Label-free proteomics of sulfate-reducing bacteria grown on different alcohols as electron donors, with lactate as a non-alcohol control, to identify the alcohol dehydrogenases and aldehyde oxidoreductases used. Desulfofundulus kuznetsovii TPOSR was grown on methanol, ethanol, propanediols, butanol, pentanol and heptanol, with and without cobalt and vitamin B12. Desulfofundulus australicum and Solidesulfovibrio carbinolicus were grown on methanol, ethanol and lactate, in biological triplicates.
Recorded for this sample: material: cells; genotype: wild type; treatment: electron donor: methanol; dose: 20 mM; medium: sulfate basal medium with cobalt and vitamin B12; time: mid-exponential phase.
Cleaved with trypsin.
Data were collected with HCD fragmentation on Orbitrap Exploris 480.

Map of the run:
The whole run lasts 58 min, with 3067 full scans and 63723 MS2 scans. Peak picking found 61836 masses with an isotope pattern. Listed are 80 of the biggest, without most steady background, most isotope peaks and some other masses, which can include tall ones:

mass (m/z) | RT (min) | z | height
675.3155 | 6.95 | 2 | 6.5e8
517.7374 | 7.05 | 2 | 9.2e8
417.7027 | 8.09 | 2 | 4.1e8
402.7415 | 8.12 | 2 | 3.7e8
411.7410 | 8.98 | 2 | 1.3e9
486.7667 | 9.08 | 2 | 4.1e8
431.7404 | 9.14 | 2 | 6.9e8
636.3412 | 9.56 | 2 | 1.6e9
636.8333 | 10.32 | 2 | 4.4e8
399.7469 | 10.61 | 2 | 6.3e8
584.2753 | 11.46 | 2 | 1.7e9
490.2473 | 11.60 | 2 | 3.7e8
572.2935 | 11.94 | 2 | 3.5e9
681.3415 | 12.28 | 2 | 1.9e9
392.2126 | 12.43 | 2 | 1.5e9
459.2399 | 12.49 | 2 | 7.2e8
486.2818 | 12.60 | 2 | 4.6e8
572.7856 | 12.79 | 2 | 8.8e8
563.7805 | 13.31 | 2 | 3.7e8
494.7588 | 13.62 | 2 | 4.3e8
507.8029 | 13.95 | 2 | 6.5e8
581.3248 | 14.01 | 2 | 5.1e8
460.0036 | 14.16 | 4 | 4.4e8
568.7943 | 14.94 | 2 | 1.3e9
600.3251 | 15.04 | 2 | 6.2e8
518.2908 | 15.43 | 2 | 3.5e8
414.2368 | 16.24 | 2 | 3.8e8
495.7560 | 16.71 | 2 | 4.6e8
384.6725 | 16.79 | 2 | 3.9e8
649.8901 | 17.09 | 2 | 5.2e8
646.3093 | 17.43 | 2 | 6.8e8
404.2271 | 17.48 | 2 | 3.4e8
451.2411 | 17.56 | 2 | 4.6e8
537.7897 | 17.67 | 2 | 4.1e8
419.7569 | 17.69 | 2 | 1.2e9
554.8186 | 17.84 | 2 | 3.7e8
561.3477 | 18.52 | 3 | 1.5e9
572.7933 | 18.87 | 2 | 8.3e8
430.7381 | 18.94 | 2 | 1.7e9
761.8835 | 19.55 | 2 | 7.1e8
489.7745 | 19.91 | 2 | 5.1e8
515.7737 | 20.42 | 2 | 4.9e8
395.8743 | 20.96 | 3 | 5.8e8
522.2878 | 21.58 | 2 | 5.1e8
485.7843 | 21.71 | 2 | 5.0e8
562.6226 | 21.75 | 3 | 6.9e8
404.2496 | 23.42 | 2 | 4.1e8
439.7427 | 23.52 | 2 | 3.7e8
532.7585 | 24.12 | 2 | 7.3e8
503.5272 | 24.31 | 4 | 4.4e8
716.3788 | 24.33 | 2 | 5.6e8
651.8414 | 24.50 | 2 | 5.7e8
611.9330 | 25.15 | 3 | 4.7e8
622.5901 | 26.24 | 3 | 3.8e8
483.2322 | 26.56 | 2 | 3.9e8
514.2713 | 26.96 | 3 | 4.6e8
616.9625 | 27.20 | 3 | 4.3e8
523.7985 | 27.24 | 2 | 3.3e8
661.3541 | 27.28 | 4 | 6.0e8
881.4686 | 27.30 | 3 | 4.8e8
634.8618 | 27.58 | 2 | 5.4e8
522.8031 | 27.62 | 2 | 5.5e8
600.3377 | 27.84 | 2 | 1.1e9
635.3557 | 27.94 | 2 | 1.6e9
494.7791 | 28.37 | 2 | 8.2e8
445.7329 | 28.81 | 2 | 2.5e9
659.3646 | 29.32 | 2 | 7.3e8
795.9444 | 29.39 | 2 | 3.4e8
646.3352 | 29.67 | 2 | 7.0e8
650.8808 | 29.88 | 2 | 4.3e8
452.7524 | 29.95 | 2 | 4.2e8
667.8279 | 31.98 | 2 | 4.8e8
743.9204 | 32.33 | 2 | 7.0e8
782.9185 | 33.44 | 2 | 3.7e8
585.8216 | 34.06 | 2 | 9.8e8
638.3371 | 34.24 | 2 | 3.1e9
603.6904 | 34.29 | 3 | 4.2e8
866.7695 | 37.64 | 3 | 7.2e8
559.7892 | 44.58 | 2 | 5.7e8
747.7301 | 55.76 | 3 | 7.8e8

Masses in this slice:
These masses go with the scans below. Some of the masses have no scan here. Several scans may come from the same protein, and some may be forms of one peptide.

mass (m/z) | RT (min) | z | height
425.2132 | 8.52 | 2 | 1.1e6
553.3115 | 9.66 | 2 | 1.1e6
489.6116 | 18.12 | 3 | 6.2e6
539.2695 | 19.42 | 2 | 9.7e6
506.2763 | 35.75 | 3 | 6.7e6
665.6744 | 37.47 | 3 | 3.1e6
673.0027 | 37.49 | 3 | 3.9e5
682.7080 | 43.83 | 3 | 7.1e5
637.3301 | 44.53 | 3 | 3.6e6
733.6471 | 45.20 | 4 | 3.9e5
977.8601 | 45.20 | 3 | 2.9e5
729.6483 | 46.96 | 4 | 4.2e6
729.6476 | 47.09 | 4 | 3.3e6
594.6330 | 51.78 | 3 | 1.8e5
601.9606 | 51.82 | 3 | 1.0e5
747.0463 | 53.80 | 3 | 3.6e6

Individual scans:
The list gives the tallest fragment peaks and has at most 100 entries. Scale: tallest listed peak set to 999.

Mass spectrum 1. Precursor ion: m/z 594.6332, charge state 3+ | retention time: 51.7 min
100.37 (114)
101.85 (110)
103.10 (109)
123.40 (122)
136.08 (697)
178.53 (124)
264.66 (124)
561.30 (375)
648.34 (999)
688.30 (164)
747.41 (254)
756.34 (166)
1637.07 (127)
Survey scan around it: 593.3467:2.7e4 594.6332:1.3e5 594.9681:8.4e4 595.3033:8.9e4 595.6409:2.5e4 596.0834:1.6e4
Interpreted peaks: 136.08 is immonium Y; 561.30 is y5; 648.34 is y6; 688.30 is b6; 747.41 is y7
Best hit: VSWDEALAYVSGELSR
Est. probability: 0.90

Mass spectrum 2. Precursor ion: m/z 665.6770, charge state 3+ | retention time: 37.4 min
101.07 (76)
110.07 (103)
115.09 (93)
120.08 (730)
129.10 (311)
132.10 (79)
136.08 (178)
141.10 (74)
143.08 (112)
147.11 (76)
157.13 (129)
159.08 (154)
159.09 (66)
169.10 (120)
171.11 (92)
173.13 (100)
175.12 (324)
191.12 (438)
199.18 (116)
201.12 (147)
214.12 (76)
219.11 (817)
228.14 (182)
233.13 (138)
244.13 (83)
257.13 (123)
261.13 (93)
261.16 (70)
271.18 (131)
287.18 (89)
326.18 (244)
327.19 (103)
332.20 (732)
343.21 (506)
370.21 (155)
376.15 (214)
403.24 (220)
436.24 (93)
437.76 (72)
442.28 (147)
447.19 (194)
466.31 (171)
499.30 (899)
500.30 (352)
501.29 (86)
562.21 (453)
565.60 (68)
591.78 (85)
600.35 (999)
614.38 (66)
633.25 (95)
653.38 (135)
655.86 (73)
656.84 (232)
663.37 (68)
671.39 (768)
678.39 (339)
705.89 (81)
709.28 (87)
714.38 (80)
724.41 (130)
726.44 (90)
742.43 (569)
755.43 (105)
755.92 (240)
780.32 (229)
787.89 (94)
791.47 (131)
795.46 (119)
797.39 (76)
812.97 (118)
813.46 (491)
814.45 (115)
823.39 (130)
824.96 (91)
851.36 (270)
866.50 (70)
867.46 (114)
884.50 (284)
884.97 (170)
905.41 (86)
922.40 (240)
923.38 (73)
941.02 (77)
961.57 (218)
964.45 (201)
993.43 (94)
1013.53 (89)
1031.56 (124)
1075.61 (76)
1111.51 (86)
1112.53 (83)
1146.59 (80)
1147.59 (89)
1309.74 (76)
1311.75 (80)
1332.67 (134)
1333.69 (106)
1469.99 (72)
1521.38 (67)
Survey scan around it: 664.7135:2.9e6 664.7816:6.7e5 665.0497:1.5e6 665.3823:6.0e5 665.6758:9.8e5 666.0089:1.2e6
Interpreted peaks: 115.09 is int(AA-CO); 120.08 is immonium F; 136.08 is immonium Y; 141.10 is int(AP-CO); 143.08 is int(AA); 159.08 is int(TG); 169.10 is int(AP); 175.12 is y1; 191.12 is a2; 214.12 is int(AAA); 219.11 is b2; 233.13 is int(PY-CO); 244.13 is int(AAT); 261.13 is int(PY); 326.18 is y3-NH3; 327.19 is y7-H2O^2; 332.20 is b3; 343.21 is y3; 376.15 is int(PYD); 403.24 is b4; 442.28 is y4; 447.19 is int(APYD); 499.30 is y5; 500.30 is b5; 562.21 is int(PYDAD); 600.35 is y6; 653.38 is y7-H2O; 671.39 is y7; 724.41 is y8-H2O; 742.43 is y8; 787.89 is y16-H2O^2; 795.46 is y9-H2O; 813.46 is y9; 866.50 is y10-H2O; 884.50 is y10; 964.45 is b9; 1031.56 is y11; 1111.51 is b10; 1146.59 is y12; 1147.59 is y12 M+1; 1332.67 is y14
Best hit: AFIAPYDADFAAAATGVPAR
Est. probability: 0.99

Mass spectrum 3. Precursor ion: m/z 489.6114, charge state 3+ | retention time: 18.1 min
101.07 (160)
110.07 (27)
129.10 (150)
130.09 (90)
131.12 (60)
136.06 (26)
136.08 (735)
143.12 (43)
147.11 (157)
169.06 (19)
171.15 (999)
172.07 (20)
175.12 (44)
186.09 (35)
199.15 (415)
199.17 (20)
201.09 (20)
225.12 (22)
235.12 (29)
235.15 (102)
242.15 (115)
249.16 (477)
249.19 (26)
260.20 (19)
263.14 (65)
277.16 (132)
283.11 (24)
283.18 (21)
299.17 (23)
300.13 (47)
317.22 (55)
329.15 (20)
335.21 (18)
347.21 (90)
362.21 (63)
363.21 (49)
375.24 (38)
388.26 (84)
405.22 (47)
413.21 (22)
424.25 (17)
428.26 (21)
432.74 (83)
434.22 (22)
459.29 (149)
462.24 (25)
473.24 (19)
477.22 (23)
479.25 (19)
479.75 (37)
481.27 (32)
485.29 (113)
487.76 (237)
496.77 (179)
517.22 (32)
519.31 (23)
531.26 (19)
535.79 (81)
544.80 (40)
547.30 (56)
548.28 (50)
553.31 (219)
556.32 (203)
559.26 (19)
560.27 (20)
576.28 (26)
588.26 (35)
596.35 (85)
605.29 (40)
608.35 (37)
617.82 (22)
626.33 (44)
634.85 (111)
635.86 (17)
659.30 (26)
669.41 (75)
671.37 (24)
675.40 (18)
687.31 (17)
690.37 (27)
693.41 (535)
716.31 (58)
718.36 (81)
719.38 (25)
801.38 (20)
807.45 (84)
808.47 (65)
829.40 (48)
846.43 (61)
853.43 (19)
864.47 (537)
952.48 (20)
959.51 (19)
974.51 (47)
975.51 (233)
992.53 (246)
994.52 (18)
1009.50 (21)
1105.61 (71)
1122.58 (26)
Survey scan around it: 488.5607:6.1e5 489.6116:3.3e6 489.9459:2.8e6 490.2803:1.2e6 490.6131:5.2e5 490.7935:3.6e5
Interpreted peaks: 101.07 is immonium Q; 110.07 is immonium H; 129.10 is y1-H2O; 130.09 is y1-NH3; 136.08 is immonium Y; 147.11 is y1; 171.15 is a2; 172.07 is int(GN); 186.09 is int(QG); 199.15 is b2; 235.12 is int(PH); 235.15 is int(VY-CO); 242.15 is int(LQ); 249.16 is int(YL-CO); 260.20 is y2; 263.14 is int(VY); 277.16 is int(YL); 299.17 is int(LQG); 300.13 is int(QGN); 347.21 is y7^2; 362.21 is b3; 388.26 is y4; 405.22 is int(YLQ); 413.21 is int(LQGN); 432.74 is y9^2; 459.29 is y5; 462.24 is int(YLQG); 496.77 is y10^2; 544.80 is y11-NH3^2; 547.30 is int(PHAAGI); 553.31 is y11^2; 596.35 is y6; 626.33 is y12-NH3^2; 634.85 is y12^2; 693.41 is y7; 807.45 is y8; 864.47 is y9; 975.51 is y10-NH3; 992.53 is y10; 1105.61 is y11
Best hit: VVYLQGNPHAAGIK
Est. probability: 0.99

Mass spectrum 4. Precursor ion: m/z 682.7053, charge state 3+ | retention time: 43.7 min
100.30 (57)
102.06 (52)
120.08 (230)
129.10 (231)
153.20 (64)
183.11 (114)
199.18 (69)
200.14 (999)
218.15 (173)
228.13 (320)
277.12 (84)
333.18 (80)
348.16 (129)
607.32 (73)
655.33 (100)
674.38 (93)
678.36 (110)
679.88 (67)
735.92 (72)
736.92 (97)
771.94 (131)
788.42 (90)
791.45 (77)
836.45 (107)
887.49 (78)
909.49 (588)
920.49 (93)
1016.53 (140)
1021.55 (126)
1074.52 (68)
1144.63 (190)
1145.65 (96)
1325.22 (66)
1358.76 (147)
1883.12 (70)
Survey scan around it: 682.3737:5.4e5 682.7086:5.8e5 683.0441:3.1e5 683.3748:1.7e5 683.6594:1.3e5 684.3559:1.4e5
Interpreted peaks: 102.06 is immonium E; 120.08 is immonium F; 129.10 is y1-H2O; 200.14 is a2; 218.15 is y2; 228.13 is b2; 277.12 is int(FE); 333.18 is y3; 348.16 is int(FEA); 735.92 is y13^2; 788.42 is y7; 887.49 is y8; 909.49 is y16^2; 1016.53 is y9; 1144.63 is y10
Best hit: NIFEAINVKEVNDLLDAK picked at isotope +1
Est. probability: 0.98

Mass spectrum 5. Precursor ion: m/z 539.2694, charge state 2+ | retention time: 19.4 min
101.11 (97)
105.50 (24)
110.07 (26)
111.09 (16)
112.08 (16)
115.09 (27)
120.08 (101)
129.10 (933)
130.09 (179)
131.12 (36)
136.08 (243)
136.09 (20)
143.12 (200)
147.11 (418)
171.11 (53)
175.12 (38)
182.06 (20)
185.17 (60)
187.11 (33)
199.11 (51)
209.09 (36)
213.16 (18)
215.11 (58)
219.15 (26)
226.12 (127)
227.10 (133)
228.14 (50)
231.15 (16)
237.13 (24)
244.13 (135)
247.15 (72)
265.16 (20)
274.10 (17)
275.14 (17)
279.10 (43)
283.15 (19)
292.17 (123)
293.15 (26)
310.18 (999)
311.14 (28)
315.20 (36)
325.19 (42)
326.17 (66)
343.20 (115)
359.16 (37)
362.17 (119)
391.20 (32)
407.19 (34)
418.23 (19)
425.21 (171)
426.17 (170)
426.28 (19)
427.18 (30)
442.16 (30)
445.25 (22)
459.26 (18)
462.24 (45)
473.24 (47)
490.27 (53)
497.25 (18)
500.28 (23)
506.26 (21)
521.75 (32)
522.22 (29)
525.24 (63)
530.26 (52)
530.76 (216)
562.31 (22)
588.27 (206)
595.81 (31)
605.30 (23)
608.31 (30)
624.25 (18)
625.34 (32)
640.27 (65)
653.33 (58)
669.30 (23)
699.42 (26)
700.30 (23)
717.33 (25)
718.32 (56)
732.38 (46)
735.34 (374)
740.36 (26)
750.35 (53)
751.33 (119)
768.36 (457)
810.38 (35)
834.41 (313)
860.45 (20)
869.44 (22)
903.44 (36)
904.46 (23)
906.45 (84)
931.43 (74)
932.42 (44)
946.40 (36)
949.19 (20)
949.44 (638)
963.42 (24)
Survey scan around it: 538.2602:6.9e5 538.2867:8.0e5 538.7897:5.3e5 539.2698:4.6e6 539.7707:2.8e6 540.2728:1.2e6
Interpreted peaks: 101.11 is a1; 120.08 is immonium F; 129.10 is y1-H2O; 130.09 is y1-NH3; 136.08 is immonium Y; 147.11 is y1; 187.11 is int(DV-CO); 215.11 is int(DV); 219.15 is int(VF-CO); 226.12 is b2-H2O; 227.10 is b2-NH3; 237.13 is b4-NH3^2; 244.13 is b2; 247.15 is int(VF); 279.10 is int(YD); 283.15 is int(FY-CO); 292.17 is y2-H2O; 293.15 is y2-NH3; 310.18 is y2; 311.14 is int(FY); 315.20 is a3; 325.19 is b3-H2O; 326.17 is b3-NH3; 343.20 is b3; 362.17 is int(DVF); 407.19 is y3-H2O; 425.21 is y3; 426.17 is int(FYD); 442.16 is int(YDY); 473.24 is b4-NH3; 490.27 is b4; 525.24 is int(DVFY); 530.26 is parent-H2O^2; 530.76 is parent-NH3^2; 588.27 is y4; 653.33 is b5; 717.33 is y5-H2O; 735.34 is y5; 750.35 is b6-H2O; 751.33 is b6-NH3; 768.36 is b6; 834.41 is y6; 931.43 is b7; 932.42 is y7-NH3; 949.44 is y7
Best hit: KDVFYDYK
Est. probability: 0.99

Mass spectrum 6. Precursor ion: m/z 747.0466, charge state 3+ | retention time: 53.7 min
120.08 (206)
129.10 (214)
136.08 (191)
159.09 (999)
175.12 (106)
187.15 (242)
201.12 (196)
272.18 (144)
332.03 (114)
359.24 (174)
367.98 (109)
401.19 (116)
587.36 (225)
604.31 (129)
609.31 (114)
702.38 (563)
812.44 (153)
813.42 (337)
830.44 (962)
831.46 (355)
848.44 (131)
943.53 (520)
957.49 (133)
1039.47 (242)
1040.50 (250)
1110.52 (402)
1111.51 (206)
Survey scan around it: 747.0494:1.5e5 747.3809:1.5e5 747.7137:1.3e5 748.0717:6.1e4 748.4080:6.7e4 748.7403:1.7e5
Interpreted peaks: 120.08 is immonium F; 136.08 is immonium Y; 159.09 is immonium W; 175.12 is y1; 201.12 is a2; 359.24 is y3; 587.36 is y5; 702.38 is y6; 812.44 is y7-H2O; 813.42 is y7-NH3; 830.44 is y7; 943.53 is y8; 1039.47 is b9; 1110.52 is b10
Best hit: DLYDKDFAAAWIQDLDALR
Est. probability: 0.90

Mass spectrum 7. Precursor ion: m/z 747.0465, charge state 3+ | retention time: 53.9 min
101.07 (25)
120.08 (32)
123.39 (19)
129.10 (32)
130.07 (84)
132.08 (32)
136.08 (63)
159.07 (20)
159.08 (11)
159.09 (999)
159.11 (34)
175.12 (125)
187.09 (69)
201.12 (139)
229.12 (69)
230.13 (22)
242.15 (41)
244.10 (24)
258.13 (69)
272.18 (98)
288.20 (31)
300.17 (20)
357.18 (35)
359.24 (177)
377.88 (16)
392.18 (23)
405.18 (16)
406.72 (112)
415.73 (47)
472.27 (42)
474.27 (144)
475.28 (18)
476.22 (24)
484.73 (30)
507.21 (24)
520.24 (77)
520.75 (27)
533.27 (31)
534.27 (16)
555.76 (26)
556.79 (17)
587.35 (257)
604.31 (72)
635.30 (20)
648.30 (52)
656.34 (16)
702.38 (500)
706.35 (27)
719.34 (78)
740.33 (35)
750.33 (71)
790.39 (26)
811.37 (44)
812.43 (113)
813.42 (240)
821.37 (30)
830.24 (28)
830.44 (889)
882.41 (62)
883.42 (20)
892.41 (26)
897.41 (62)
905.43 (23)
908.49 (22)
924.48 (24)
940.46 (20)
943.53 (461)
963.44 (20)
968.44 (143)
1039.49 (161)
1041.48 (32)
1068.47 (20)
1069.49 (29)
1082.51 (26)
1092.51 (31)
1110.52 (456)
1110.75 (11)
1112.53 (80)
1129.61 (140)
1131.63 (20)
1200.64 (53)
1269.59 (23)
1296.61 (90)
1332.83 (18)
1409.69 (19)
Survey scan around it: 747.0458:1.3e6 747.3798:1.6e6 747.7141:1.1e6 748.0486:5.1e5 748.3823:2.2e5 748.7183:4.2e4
The same precursor as scan 6 and at about the same time. Shared peaks include that scan's b9, b10, y1, y3, y5, y6, y7 and y8.
Interpreted peaks: 101.07 is immonium Q; 120.08 is immonium F; 136.08 is immonium Y; 159.09 is immonium W; 175.12 is y1; 201.12 is a2; 229.12 is b2; 230.13 is int(AW-CO); 242.15 is int(IQ); 258.13 is int(AW); 272.18 is int(WI-CO); 288.20 is y2; 300.17 is int(WI); 357.18 is int(IQD); 359.24 is y3; 392.18 is b3; 405.18 is int(DFAA); 406.72 is y7-H2O^2; 415.73 is y7^2; 472.27 is y8^2; 474.27 is y4; 476.22 is b8-NH3^2; 484.73 is b8^2; 507.21 is b4; 520.24 is b9^2; 555.76 is b10^2; 556.79 is y9-NH3^2; 587.35 is y5; 635.30 is b5; 702.38 is y6; 750.33 is b6; 812.43 is y7-H2O; 813.42 is y7-NH3; 830.44 is y7; 883.42 is b15^2; 897.41 is b7; 924.48 is y16^2; 943.53 is y8; 968.44 is b8; 1039.49 is b9; 1092.51 is b10-H2O; 1110.52 is b10; 1129.61 is y9; 1200.64 is y10; 1296.61 is b11; 1409.69 is b12
Best hit: DLYDKDFAAAWIQDLDALR
Est. probability: 0.99

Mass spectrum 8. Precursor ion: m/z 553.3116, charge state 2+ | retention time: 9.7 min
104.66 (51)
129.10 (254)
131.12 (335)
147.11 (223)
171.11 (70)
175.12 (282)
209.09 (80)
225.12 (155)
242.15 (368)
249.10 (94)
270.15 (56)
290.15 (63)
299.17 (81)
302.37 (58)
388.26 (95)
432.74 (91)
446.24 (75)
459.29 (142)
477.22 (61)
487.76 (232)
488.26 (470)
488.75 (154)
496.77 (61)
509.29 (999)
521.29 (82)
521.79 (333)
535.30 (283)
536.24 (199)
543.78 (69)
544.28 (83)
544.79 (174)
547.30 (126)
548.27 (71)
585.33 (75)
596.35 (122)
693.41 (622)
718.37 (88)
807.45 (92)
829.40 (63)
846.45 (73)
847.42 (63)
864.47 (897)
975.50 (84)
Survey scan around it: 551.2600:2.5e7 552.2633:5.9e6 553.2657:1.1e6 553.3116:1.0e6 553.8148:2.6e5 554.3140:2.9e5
Compared with scan 3, the neutral mass is about 361.20 Da lighter. Shared peaks include that scan's y4, y5, y6, y7, y8, y9, y9^2 and y10^2.
Interpreted peaks: 129.10 is y1-H2O; 147.11 is y1; 171.11 is int(GI); 225.12 is b2-NH3; 242.15 is b2; 299.17 is b3; 388.26 is y4; 432.74 is y9^2; 459.29 is y5; 488.26 is y10-NH3^2; 496.77 is y10^2; 544.79 is parent-NH3^2; 547.30 is int(PHAAGI); 596.35 is y6; 693.41 is y7; 718.37 is b7; 807.45 is y8; 829.40 is b9-NH3; 864.47 is y9; 975.50 is y10-NH3
Best hit: LQGNPHAAGIK
Est. probability: 0.99

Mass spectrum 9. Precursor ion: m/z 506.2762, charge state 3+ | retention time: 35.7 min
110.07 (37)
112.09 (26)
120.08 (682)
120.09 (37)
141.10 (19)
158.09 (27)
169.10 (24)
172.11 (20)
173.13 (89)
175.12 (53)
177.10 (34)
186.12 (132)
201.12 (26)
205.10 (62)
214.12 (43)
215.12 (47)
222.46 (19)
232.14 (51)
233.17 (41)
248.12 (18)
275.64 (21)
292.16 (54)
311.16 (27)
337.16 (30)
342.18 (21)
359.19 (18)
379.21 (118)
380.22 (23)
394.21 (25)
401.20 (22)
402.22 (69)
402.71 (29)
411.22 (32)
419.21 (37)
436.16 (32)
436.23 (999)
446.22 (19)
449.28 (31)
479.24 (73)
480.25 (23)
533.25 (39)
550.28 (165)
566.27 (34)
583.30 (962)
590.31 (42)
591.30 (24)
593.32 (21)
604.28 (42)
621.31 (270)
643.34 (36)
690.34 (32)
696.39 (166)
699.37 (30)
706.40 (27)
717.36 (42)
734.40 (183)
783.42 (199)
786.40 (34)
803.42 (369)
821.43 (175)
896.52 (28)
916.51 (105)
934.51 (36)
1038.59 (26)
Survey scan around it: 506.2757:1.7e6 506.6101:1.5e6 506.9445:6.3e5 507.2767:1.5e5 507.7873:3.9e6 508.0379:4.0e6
Interpreted peaks: 110.07 is immonium H; 112.09 is immonium R-NH3; 120.08 is immonium F; 158.09 is y1-NH3; 173.13 is int(LS-CO); 175.12 is y1; 177.10 is int(FG-CO); 186.12 is a2; 201.12 is int(LS); 205.10 is int(FG); 214.12 is b2; 215.12 is y2-NH3; 232.14 is y2; 275.64 is b5^2; 292.16 is y5^2; 311.16 is b6^2; 337.16 is int(QHA); 342.18 is b3; 359.19 is b7-NH3^2; 379.21 is y3; 402.22 is b8-H2O^2; 402.71 is b8-NH3^2; 411.22 is b8^2; 419.21 is y4-NH3; 436.23 is y4; 479.24 is b4; 533.25 is b5-NH3; 550.28 is b5; 566.27 is y5-NH3; 583.30 is y5; 593.32 is a6; 604.28 is b6-NH3; 621.31 is b6; 643.34 is b12^2; 696.39 is y6; 706.40 is a7; 717.36 is b7-NH3; 734.40 is b7; 783.42 is y7; 803.42 is b8-H2O; 821.43 is b8; 896.52 is y8; 916.51 is b9-H2O; 934.51 is b9; 1038.59 is y10
Best hit: NVQHAALSLFGFGR
Est. probability: 0.99

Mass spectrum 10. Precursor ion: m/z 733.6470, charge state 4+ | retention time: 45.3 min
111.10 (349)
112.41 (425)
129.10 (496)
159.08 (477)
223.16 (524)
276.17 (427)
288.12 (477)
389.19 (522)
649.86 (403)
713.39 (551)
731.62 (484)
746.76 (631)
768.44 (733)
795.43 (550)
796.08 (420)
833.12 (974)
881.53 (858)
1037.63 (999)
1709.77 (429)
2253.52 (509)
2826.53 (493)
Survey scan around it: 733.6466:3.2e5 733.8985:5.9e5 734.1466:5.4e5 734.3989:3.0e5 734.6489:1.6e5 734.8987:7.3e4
Interpreted peaks: 159.08 is a2; 276.17 is y2; 288.12 is b3; 713.39 is y19^3; 768.44 is y6; 795.43 is y21^3; 833.12 is y22^3; 881.53 is y7; 1037.63 is y9
Best hit: ADTFLM(+15.99)VRPGTDYALNLGVIHELITR
Est. probability: 0.90

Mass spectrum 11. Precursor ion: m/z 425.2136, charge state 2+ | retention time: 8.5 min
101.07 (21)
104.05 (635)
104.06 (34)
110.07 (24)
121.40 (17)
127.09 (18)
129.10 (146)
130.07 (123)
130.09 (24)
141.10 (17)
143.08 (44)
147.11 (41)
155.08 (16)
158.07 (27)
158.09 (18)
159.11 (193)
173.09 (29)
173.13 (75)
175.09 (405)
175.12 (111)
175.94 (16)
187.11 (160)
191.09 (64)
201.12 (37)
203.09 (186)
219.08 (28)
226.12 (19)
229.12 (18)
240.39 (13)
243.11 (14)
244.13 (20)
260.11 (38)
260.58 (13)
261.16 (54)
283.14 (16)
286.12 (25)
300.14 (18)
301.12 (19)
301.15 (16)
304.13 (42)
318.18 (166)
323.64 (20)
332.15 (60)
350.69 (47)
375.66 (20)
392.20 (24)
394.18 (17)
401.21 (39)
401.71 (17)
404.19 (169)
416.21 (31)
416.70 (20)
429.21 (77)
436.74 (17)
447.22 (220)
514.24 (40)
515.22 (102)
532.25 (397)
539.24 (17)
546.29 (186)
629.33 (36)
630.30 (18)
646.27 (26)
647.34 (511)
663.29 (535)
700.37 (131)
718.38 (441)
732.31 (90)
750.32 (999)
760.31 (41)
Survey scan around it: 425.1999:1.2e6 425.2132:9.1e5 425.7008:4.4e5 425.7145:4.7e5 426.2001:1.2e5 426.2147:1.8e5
Interpreted peaks: 104.05 is immonium M; 129.10 is y1-H2O; 130.09 is y1-NH3; 147.11 is y1; 155.08 is int(AT-H2O); 173.09 is int(AT); 173.13 is int(TV-CO); 175.09 is a2; 201.12 is int(TV); 203.09 is b2; 229.12 is int(VE); 244.13 is y2-NH3; 261.16 is y2; 286.12 is b3-H2O; 301.12 is int(EGN); 301.15 is y3-NH3; 304.13 is b3; 318.18 is y3; 350.69 is y7-H2O^2; 401.21 is int(ATVE); 416.21 is parent-H2O^2; 416.70 is parent-NH3^2; 429.21 is y4-H2O; 447.22 is y4; 514.24 is b5-H2O; 532.25 is b5; 546.29 is y5; 629.33 is y6-H2O; 647.34 is y6; 700.37 is y7-H2O; 718.38 is y7
Best hit: MATVEGNK
Est. probability: 0.99

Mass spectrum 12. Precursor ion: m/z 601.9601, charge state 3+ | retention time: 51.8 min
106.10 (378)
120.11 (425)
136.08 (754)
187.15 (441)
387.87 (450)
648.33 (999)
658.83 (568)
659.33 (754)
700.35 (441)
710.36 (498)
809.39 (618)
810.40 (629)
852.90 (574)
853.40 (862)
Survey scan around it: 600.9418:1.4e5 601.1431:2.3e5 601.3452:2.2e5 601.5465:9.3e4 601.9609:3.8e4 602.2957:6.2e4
Interpreted peaks: 136.08 is immonium Y; 648.33 is y6; 658.83 is y12^2; 659.33 is y12^2 M+1; 809.39 is y14^2; 852.90 is y15^2; 853.40 is y15^2 M+1
Best hit: VSWDEALAYVSGELSR and a sodium ion in place of a proton (+21.982 Da), position not fixed by the fragments
Est. probability: 0.35

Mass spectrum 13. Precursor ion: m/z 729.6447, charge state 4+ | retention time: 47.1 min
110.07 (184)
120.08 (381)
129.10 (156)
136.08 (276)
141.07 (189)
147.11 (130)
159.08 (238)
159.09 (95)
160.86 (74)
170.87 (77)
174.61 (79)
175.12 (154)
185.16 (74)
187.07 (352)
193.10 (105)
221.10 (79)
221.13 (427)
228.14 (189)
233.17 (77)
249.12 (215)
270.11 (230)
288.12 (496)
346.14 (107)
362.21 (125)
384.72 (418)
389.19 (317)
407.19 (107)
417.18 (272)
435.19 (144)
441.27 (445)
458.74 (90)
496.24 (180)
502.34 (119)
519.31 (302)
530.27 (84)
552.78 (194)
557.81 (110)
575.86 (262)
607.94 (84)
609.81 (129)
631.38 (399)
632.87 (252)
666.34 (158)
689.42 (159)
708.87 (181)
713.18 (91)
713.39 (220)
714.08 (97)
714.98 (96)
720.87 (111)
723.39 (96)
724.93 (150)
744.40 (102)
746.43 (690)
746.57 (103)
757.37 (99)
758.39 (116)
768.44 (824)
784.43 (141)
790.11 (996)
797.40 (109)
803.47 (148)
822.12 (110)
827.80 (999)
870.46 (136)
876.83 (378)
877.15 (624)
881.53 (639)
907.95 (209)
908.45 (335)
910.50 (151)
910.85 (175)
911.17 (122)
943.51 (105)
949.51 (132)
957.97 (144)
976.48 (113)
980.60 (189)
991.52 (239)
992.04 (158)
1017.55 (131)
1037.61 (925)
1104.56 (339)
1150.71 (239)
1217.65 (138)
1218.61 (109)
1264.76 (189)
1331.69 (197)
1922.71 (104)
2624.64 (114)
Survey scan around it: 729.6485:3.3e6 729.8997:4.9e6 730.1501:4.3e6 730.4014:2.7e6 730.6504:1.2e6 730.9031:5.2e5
Relative to scan 10, the neutral mass is about 16.01 Da lighter. Shared peaks include that scan's b3, y6, y7, y9 and y19^3. Shifted by that mass, divided by the ion's charge: that scan's y21^3 to 790.11, y22^3 to 827.80.
Interpreted peaks: 110.07 is immonium H; 120.08 is immonium F; 136.08 is immonium Y; 159.08 is a2; 175.12 is y1; 187.07 is b2; 221.13 is int(TF-CO); 228.14 is int(LN); 249.12 is int(TF); 270.11 is b3-H2O; 288.12 is b3; 362.21 is int(TFL); 384.72 is y6^2; 417.18 is b4-H2O; 435.19 is b4; 441.27 is y7^2; 458.74 is b8-H2O^2; 502.34 is y4; 519.31 is y9^2; 530.27 is b5-H2O; 575.86 is y10^2; 631.38 is y5; 632.87 is y11^2; 689.42 is y12^2; 713.39 is y19^3; 724.93 is y13^2; 746.43 is y20^3; 768.44 is y6; 790.11 is y21^3; 827.80 is y22^3; 876.83 is y23^3; 881.53 is y7; 910.50 is y24^3; 980.60 is y8; 1037.61 is y9; 1150.71 is y10; 1264.76 is y11
Best hit: ADTFLMVRPGTDYALNLGVIHELITR
Est. probability: 0.99

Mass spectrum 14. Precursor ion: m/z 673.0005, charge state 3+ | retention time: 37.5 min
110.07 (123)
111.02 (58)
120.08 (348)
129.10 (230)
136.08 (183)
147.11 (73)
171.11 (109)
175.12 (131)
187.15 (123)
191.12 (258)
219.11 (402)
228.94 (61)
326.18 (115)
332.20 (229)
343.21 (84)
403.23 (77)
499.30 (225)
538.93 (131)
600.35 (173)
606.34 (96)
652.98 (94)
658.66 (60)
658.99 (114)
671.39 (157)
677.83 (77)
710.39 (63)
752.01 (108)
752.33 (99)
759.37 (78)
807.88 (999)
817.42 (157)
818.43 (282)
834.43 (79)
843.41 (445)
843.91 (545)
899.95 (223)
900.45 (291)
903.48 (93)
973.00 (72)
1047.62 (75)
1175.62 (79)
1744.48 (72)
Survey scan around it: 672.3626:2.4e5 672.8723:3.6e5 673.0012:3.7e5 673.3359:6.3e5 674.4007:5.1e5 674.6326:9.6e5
Interpreted peaks: 120.08 is immonium F; 136.08 is immonium Y; 175.12 is y1; 191.12 is a2; 219.11 is b2; 326.18 is y3-NH3; 332.20 is b3; 343.21 is y3; 403.23 is b4; 499.30 is y5; 600.35 is y6; 671.39 is y7; 677.83 is y14^2; 807.88 is y16^2; 843.41 is y17^2; 843.91 is y17^2 M+1; 899.95 is y18^2; 900.45 is y18^2 M+1
Best hit: AFIAPYDADFAAAATGVPAR with a sodium ion in place of a proton (+21.982 Da) (unlocalised)
Est. probability: 0.40

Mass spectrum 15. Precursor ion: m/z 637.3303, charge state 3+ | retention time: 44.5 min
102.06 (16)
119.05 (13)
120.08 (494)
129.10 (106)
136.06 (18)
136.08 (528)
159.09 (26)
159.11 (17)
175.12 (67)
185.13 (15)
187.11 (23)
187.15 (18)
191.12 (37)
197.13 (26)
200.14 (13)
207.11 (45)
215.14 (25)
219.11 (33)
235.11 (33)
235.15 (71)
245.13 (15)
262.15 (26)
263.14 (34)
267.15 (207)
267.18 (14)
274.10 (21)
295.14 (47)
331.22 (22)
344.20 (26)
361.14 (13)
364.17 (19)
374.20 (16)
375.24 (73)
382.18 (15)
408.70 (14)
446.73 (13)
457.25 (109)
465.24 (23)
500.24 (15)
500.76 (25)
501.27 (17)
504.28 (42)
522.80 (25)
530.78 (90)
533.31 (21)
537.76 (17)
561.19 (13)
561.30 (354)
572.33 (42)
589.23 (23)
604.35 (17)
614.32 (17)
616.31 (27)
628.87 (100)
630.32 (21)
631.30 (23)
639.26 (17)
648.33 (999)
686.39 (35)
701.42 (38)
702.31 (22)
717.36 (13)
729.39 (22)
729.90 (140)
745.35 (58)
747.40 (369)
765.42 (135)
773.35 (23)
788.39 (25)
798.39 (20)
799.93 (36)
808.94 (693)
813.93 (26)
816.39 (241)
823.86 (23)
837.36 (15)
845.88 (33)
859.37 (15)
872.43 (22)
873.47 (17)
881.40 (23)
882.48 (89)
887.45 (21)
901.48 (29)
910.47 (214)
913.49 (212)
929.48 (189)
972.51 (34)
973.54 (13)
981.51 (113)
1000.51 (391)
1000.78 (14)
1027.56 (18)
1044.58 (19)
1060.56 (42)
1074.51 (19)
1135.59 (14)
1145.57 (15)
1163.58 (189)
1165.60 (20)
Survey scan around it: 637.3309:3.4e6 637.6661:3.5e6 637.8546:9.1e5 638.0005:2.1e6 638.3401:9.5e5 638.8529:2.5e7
Relative to scan 1, this peptide measures about 128.09 Da heavier. Shared peaks include that scan's y5, y6 and y7. Shifted by that mass: scan 1's b6 to 816.39 (b7 here).
Interpreted peaks: 102.06 is immonium E; 136.08 is immonium Y; 159.09 is immonium W; 159.11 is int(VS-CO); 175.12 is y1; 185.13 is int(AL); 187.11 is int(VS); 207.11 is int(AY-CO); 235.11 is int(AY); 235.15 is int(YV-CO); 245.13 is y2-NH3; 262.15 is y2; 263.14 is int(YV); 274.10 is int(SGE); 374.20 is y7^2; 375.24 is y3; 408.70 is b7^2; 446.73 is y8-H2O^2; 465.24 is b8^2; 500.76 is b9^2; 504.28 is y4; 561.30 is y5; 616.31 is b5; 630.32 is y6-H2O; 648.33 is y6; 717.36 is a6; 729.39 is y7-H2O; 745.35 is b6; 747.40 is y7; 788.39 is a7; 798.39 is y14^2; 816.39 is b7; 910.47 is y8; 929.48 is b8; 981.51 is y9; 1000.51 is b9; 1135.59 is a10; 1145.57 is b10-H2O; 1163.58 is b10
Best hit: KVSWDEALAYVSGELSR
Est. probability: 0.99

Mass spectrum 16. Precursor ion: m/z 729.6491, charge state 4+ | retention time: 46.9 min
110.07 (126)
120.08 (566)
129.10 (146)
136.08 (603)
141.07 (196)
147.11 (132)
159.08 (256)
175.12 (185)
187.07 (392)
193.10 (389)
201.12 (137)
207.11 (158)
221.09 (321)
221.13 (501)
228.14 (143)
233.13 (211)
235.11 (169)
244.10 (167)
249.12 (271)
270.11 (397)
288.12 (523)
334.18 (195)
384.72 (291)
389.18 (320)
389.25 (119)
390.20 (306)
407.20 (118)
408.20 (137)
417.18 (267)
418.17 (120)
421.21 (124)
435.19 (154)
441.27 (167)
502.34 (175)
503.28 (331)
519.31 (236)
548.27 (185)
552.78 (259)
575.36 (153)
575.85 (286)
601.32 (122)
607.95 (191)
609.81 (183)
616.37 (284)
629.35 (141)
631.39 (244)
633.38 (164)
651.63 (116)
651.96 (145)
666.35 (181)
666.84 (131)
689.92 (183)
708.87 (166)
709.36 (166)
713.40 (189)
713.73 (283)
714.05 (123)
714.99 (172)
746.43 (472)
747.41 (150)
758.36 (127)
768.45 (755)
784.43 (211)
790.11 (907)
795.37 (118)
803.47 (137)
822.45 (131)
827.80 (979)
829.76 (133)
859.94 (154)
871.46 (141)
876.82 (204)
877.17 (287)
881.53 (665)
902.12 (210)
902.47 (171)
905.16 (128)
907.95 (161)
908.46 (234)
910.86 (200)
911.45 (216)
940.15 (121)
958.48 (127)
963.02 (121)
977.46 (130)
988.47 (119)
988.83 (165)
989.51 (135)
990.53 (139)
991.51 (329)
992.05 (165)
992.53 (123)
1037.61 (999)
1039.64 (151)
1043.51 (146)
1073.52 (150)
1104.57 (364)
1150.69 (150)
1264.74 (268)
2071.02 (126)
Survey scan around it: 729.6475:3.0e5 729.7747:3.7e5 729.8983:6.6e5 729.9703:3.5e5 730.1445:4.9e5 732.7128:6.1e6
The same precursor as scan 13 and at about the same time. Recurring here: that scan's y10, y10^2, y11, y19^3, y20^3, y21^3, y22^3 and y23^3.
Interpreted peaks: 110.07 is immonium H; 120.08 is immonium F; 136.08 is immonium Y; 159.08 is a2; 175.12 is y1; 187.07 is b2; 207.11 is int(YA-CO); 221.13 is int(TF-CO); 228.14 is int(LN); 235.11 is int(YA); 249.12 is int(TF); 270.11 is b3-H2O; 288.12 is b3; 384.72 is y6^2; 389.25 is y3; 407.20 is a4; 417.18 is b4-H2O; 435.19 is b4; 441.27 is y7^2; 502.34 is y4; 519.31 is y9^2; 548.27 is b5; 575.85 is y10^2; 631.39 is y5; 713.40 is y19^3; 713.73 is y19^3 M+1; 746.43 is y20^3; 768.45 is y6; 790.11 is y21^3; 827.80 is y22^3; 876.82 is y23^3; 881.53 is y7; 1037.61 is y9; 1150.69 is y10; 1264.74 is y11
Best hit: ADTFLMVRPGTDYALNLGVIHELITR
Est. probability: 0.99

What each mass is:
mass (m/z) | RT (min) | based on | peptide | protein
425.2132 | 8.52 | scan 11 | MATVEGNK | Thiosulfate reductase (A0A4P6HN92)
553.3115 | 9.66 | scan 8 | LQGNPHAAGIK | Thiosulfate reductase (A0A4P6HN92)
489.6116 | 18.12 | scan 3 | VVYLQGNPHAAGIK | Thiosulfate reductase (A0A4P6HN92)
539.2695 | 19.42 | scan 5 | KDVFYDYK | Thiosulfate reductase (A0A4P6HN92)
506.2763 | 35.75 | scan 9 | NVQHAALSLFGFGR | Thiosulfate reductase (A0A4P6HN92)
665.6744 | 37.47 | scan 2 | AFIAPYDADFAAAATGVPAR | Thiosulfate reductase (A0A4P6HN92)
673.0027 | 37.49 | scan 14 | AFIAPYDADFAAAATGVPAR with a sodium ion in place of a proton (+21.982 Da); the site is not settled (only a guess) | Thiosulfate reductase (A0A4P6HN92), if the peptide is right
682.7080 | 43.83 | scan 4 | NIFEAINVKEVNDLLDAK picked at isotope +1 | Thiosulfate reductase (A0A4P6HN92)
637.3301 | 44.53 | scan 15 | KVSWDEALAYVSGELSR | Thiosulfate reductase (A0A4P6HN92)
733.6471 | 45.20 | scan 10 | ADTFLM(+15.99)VRPGTDYALNLGVIHELITR | Thiosulfate reductase (A0A4P6HN92)
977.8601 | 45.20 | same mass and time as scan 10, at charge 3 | ADTFLM(+15.99)VRPGTDYALNLGVIHELITR | Thiosulfate reductase (A0A4P6HN92)
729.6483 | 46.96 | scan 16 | ADTFLMVRPGTDYALNLGVIHELITR | Thiosulfate reductase (A0A4P6HN92)
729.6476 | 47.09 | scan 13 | ADTFLMVRPGTDYALNLGVIHELITR | Thiosulfate reductase (A0A4P6HN92)
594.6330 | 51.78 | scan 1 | VSWDEALAYVSGELSR | Thiosulfate reductase (A0A4P6HN92)
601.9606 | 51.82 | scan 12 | VSWDEALAYVSGELSR with a sodium ion in place of a proton (+21.982 Da) (unlocalised) (only a guess) | Thiosulfate reductase (A0A4P6HN92), if the peptide is right
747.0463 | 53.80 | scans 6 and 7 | DLYDKDFAAAWIQDLDALR | Thiosulfate reductase (A0A4P6HN92)

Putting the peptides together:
- Scans 1, 2, 3, 4, 5, 6, 7, 8, 9, 10, 11, 13, 15 and 16: 11 peptides of Thiosulfate reductase (C3Y92_16355, A0A4P6HN92, Solidesulfovibrio carbinolicus). These scans cover residues 20-41, 78-94, 139-160, 171-188 and 208-272 of its 695 residues. Scans 12 and 14 may belong here too.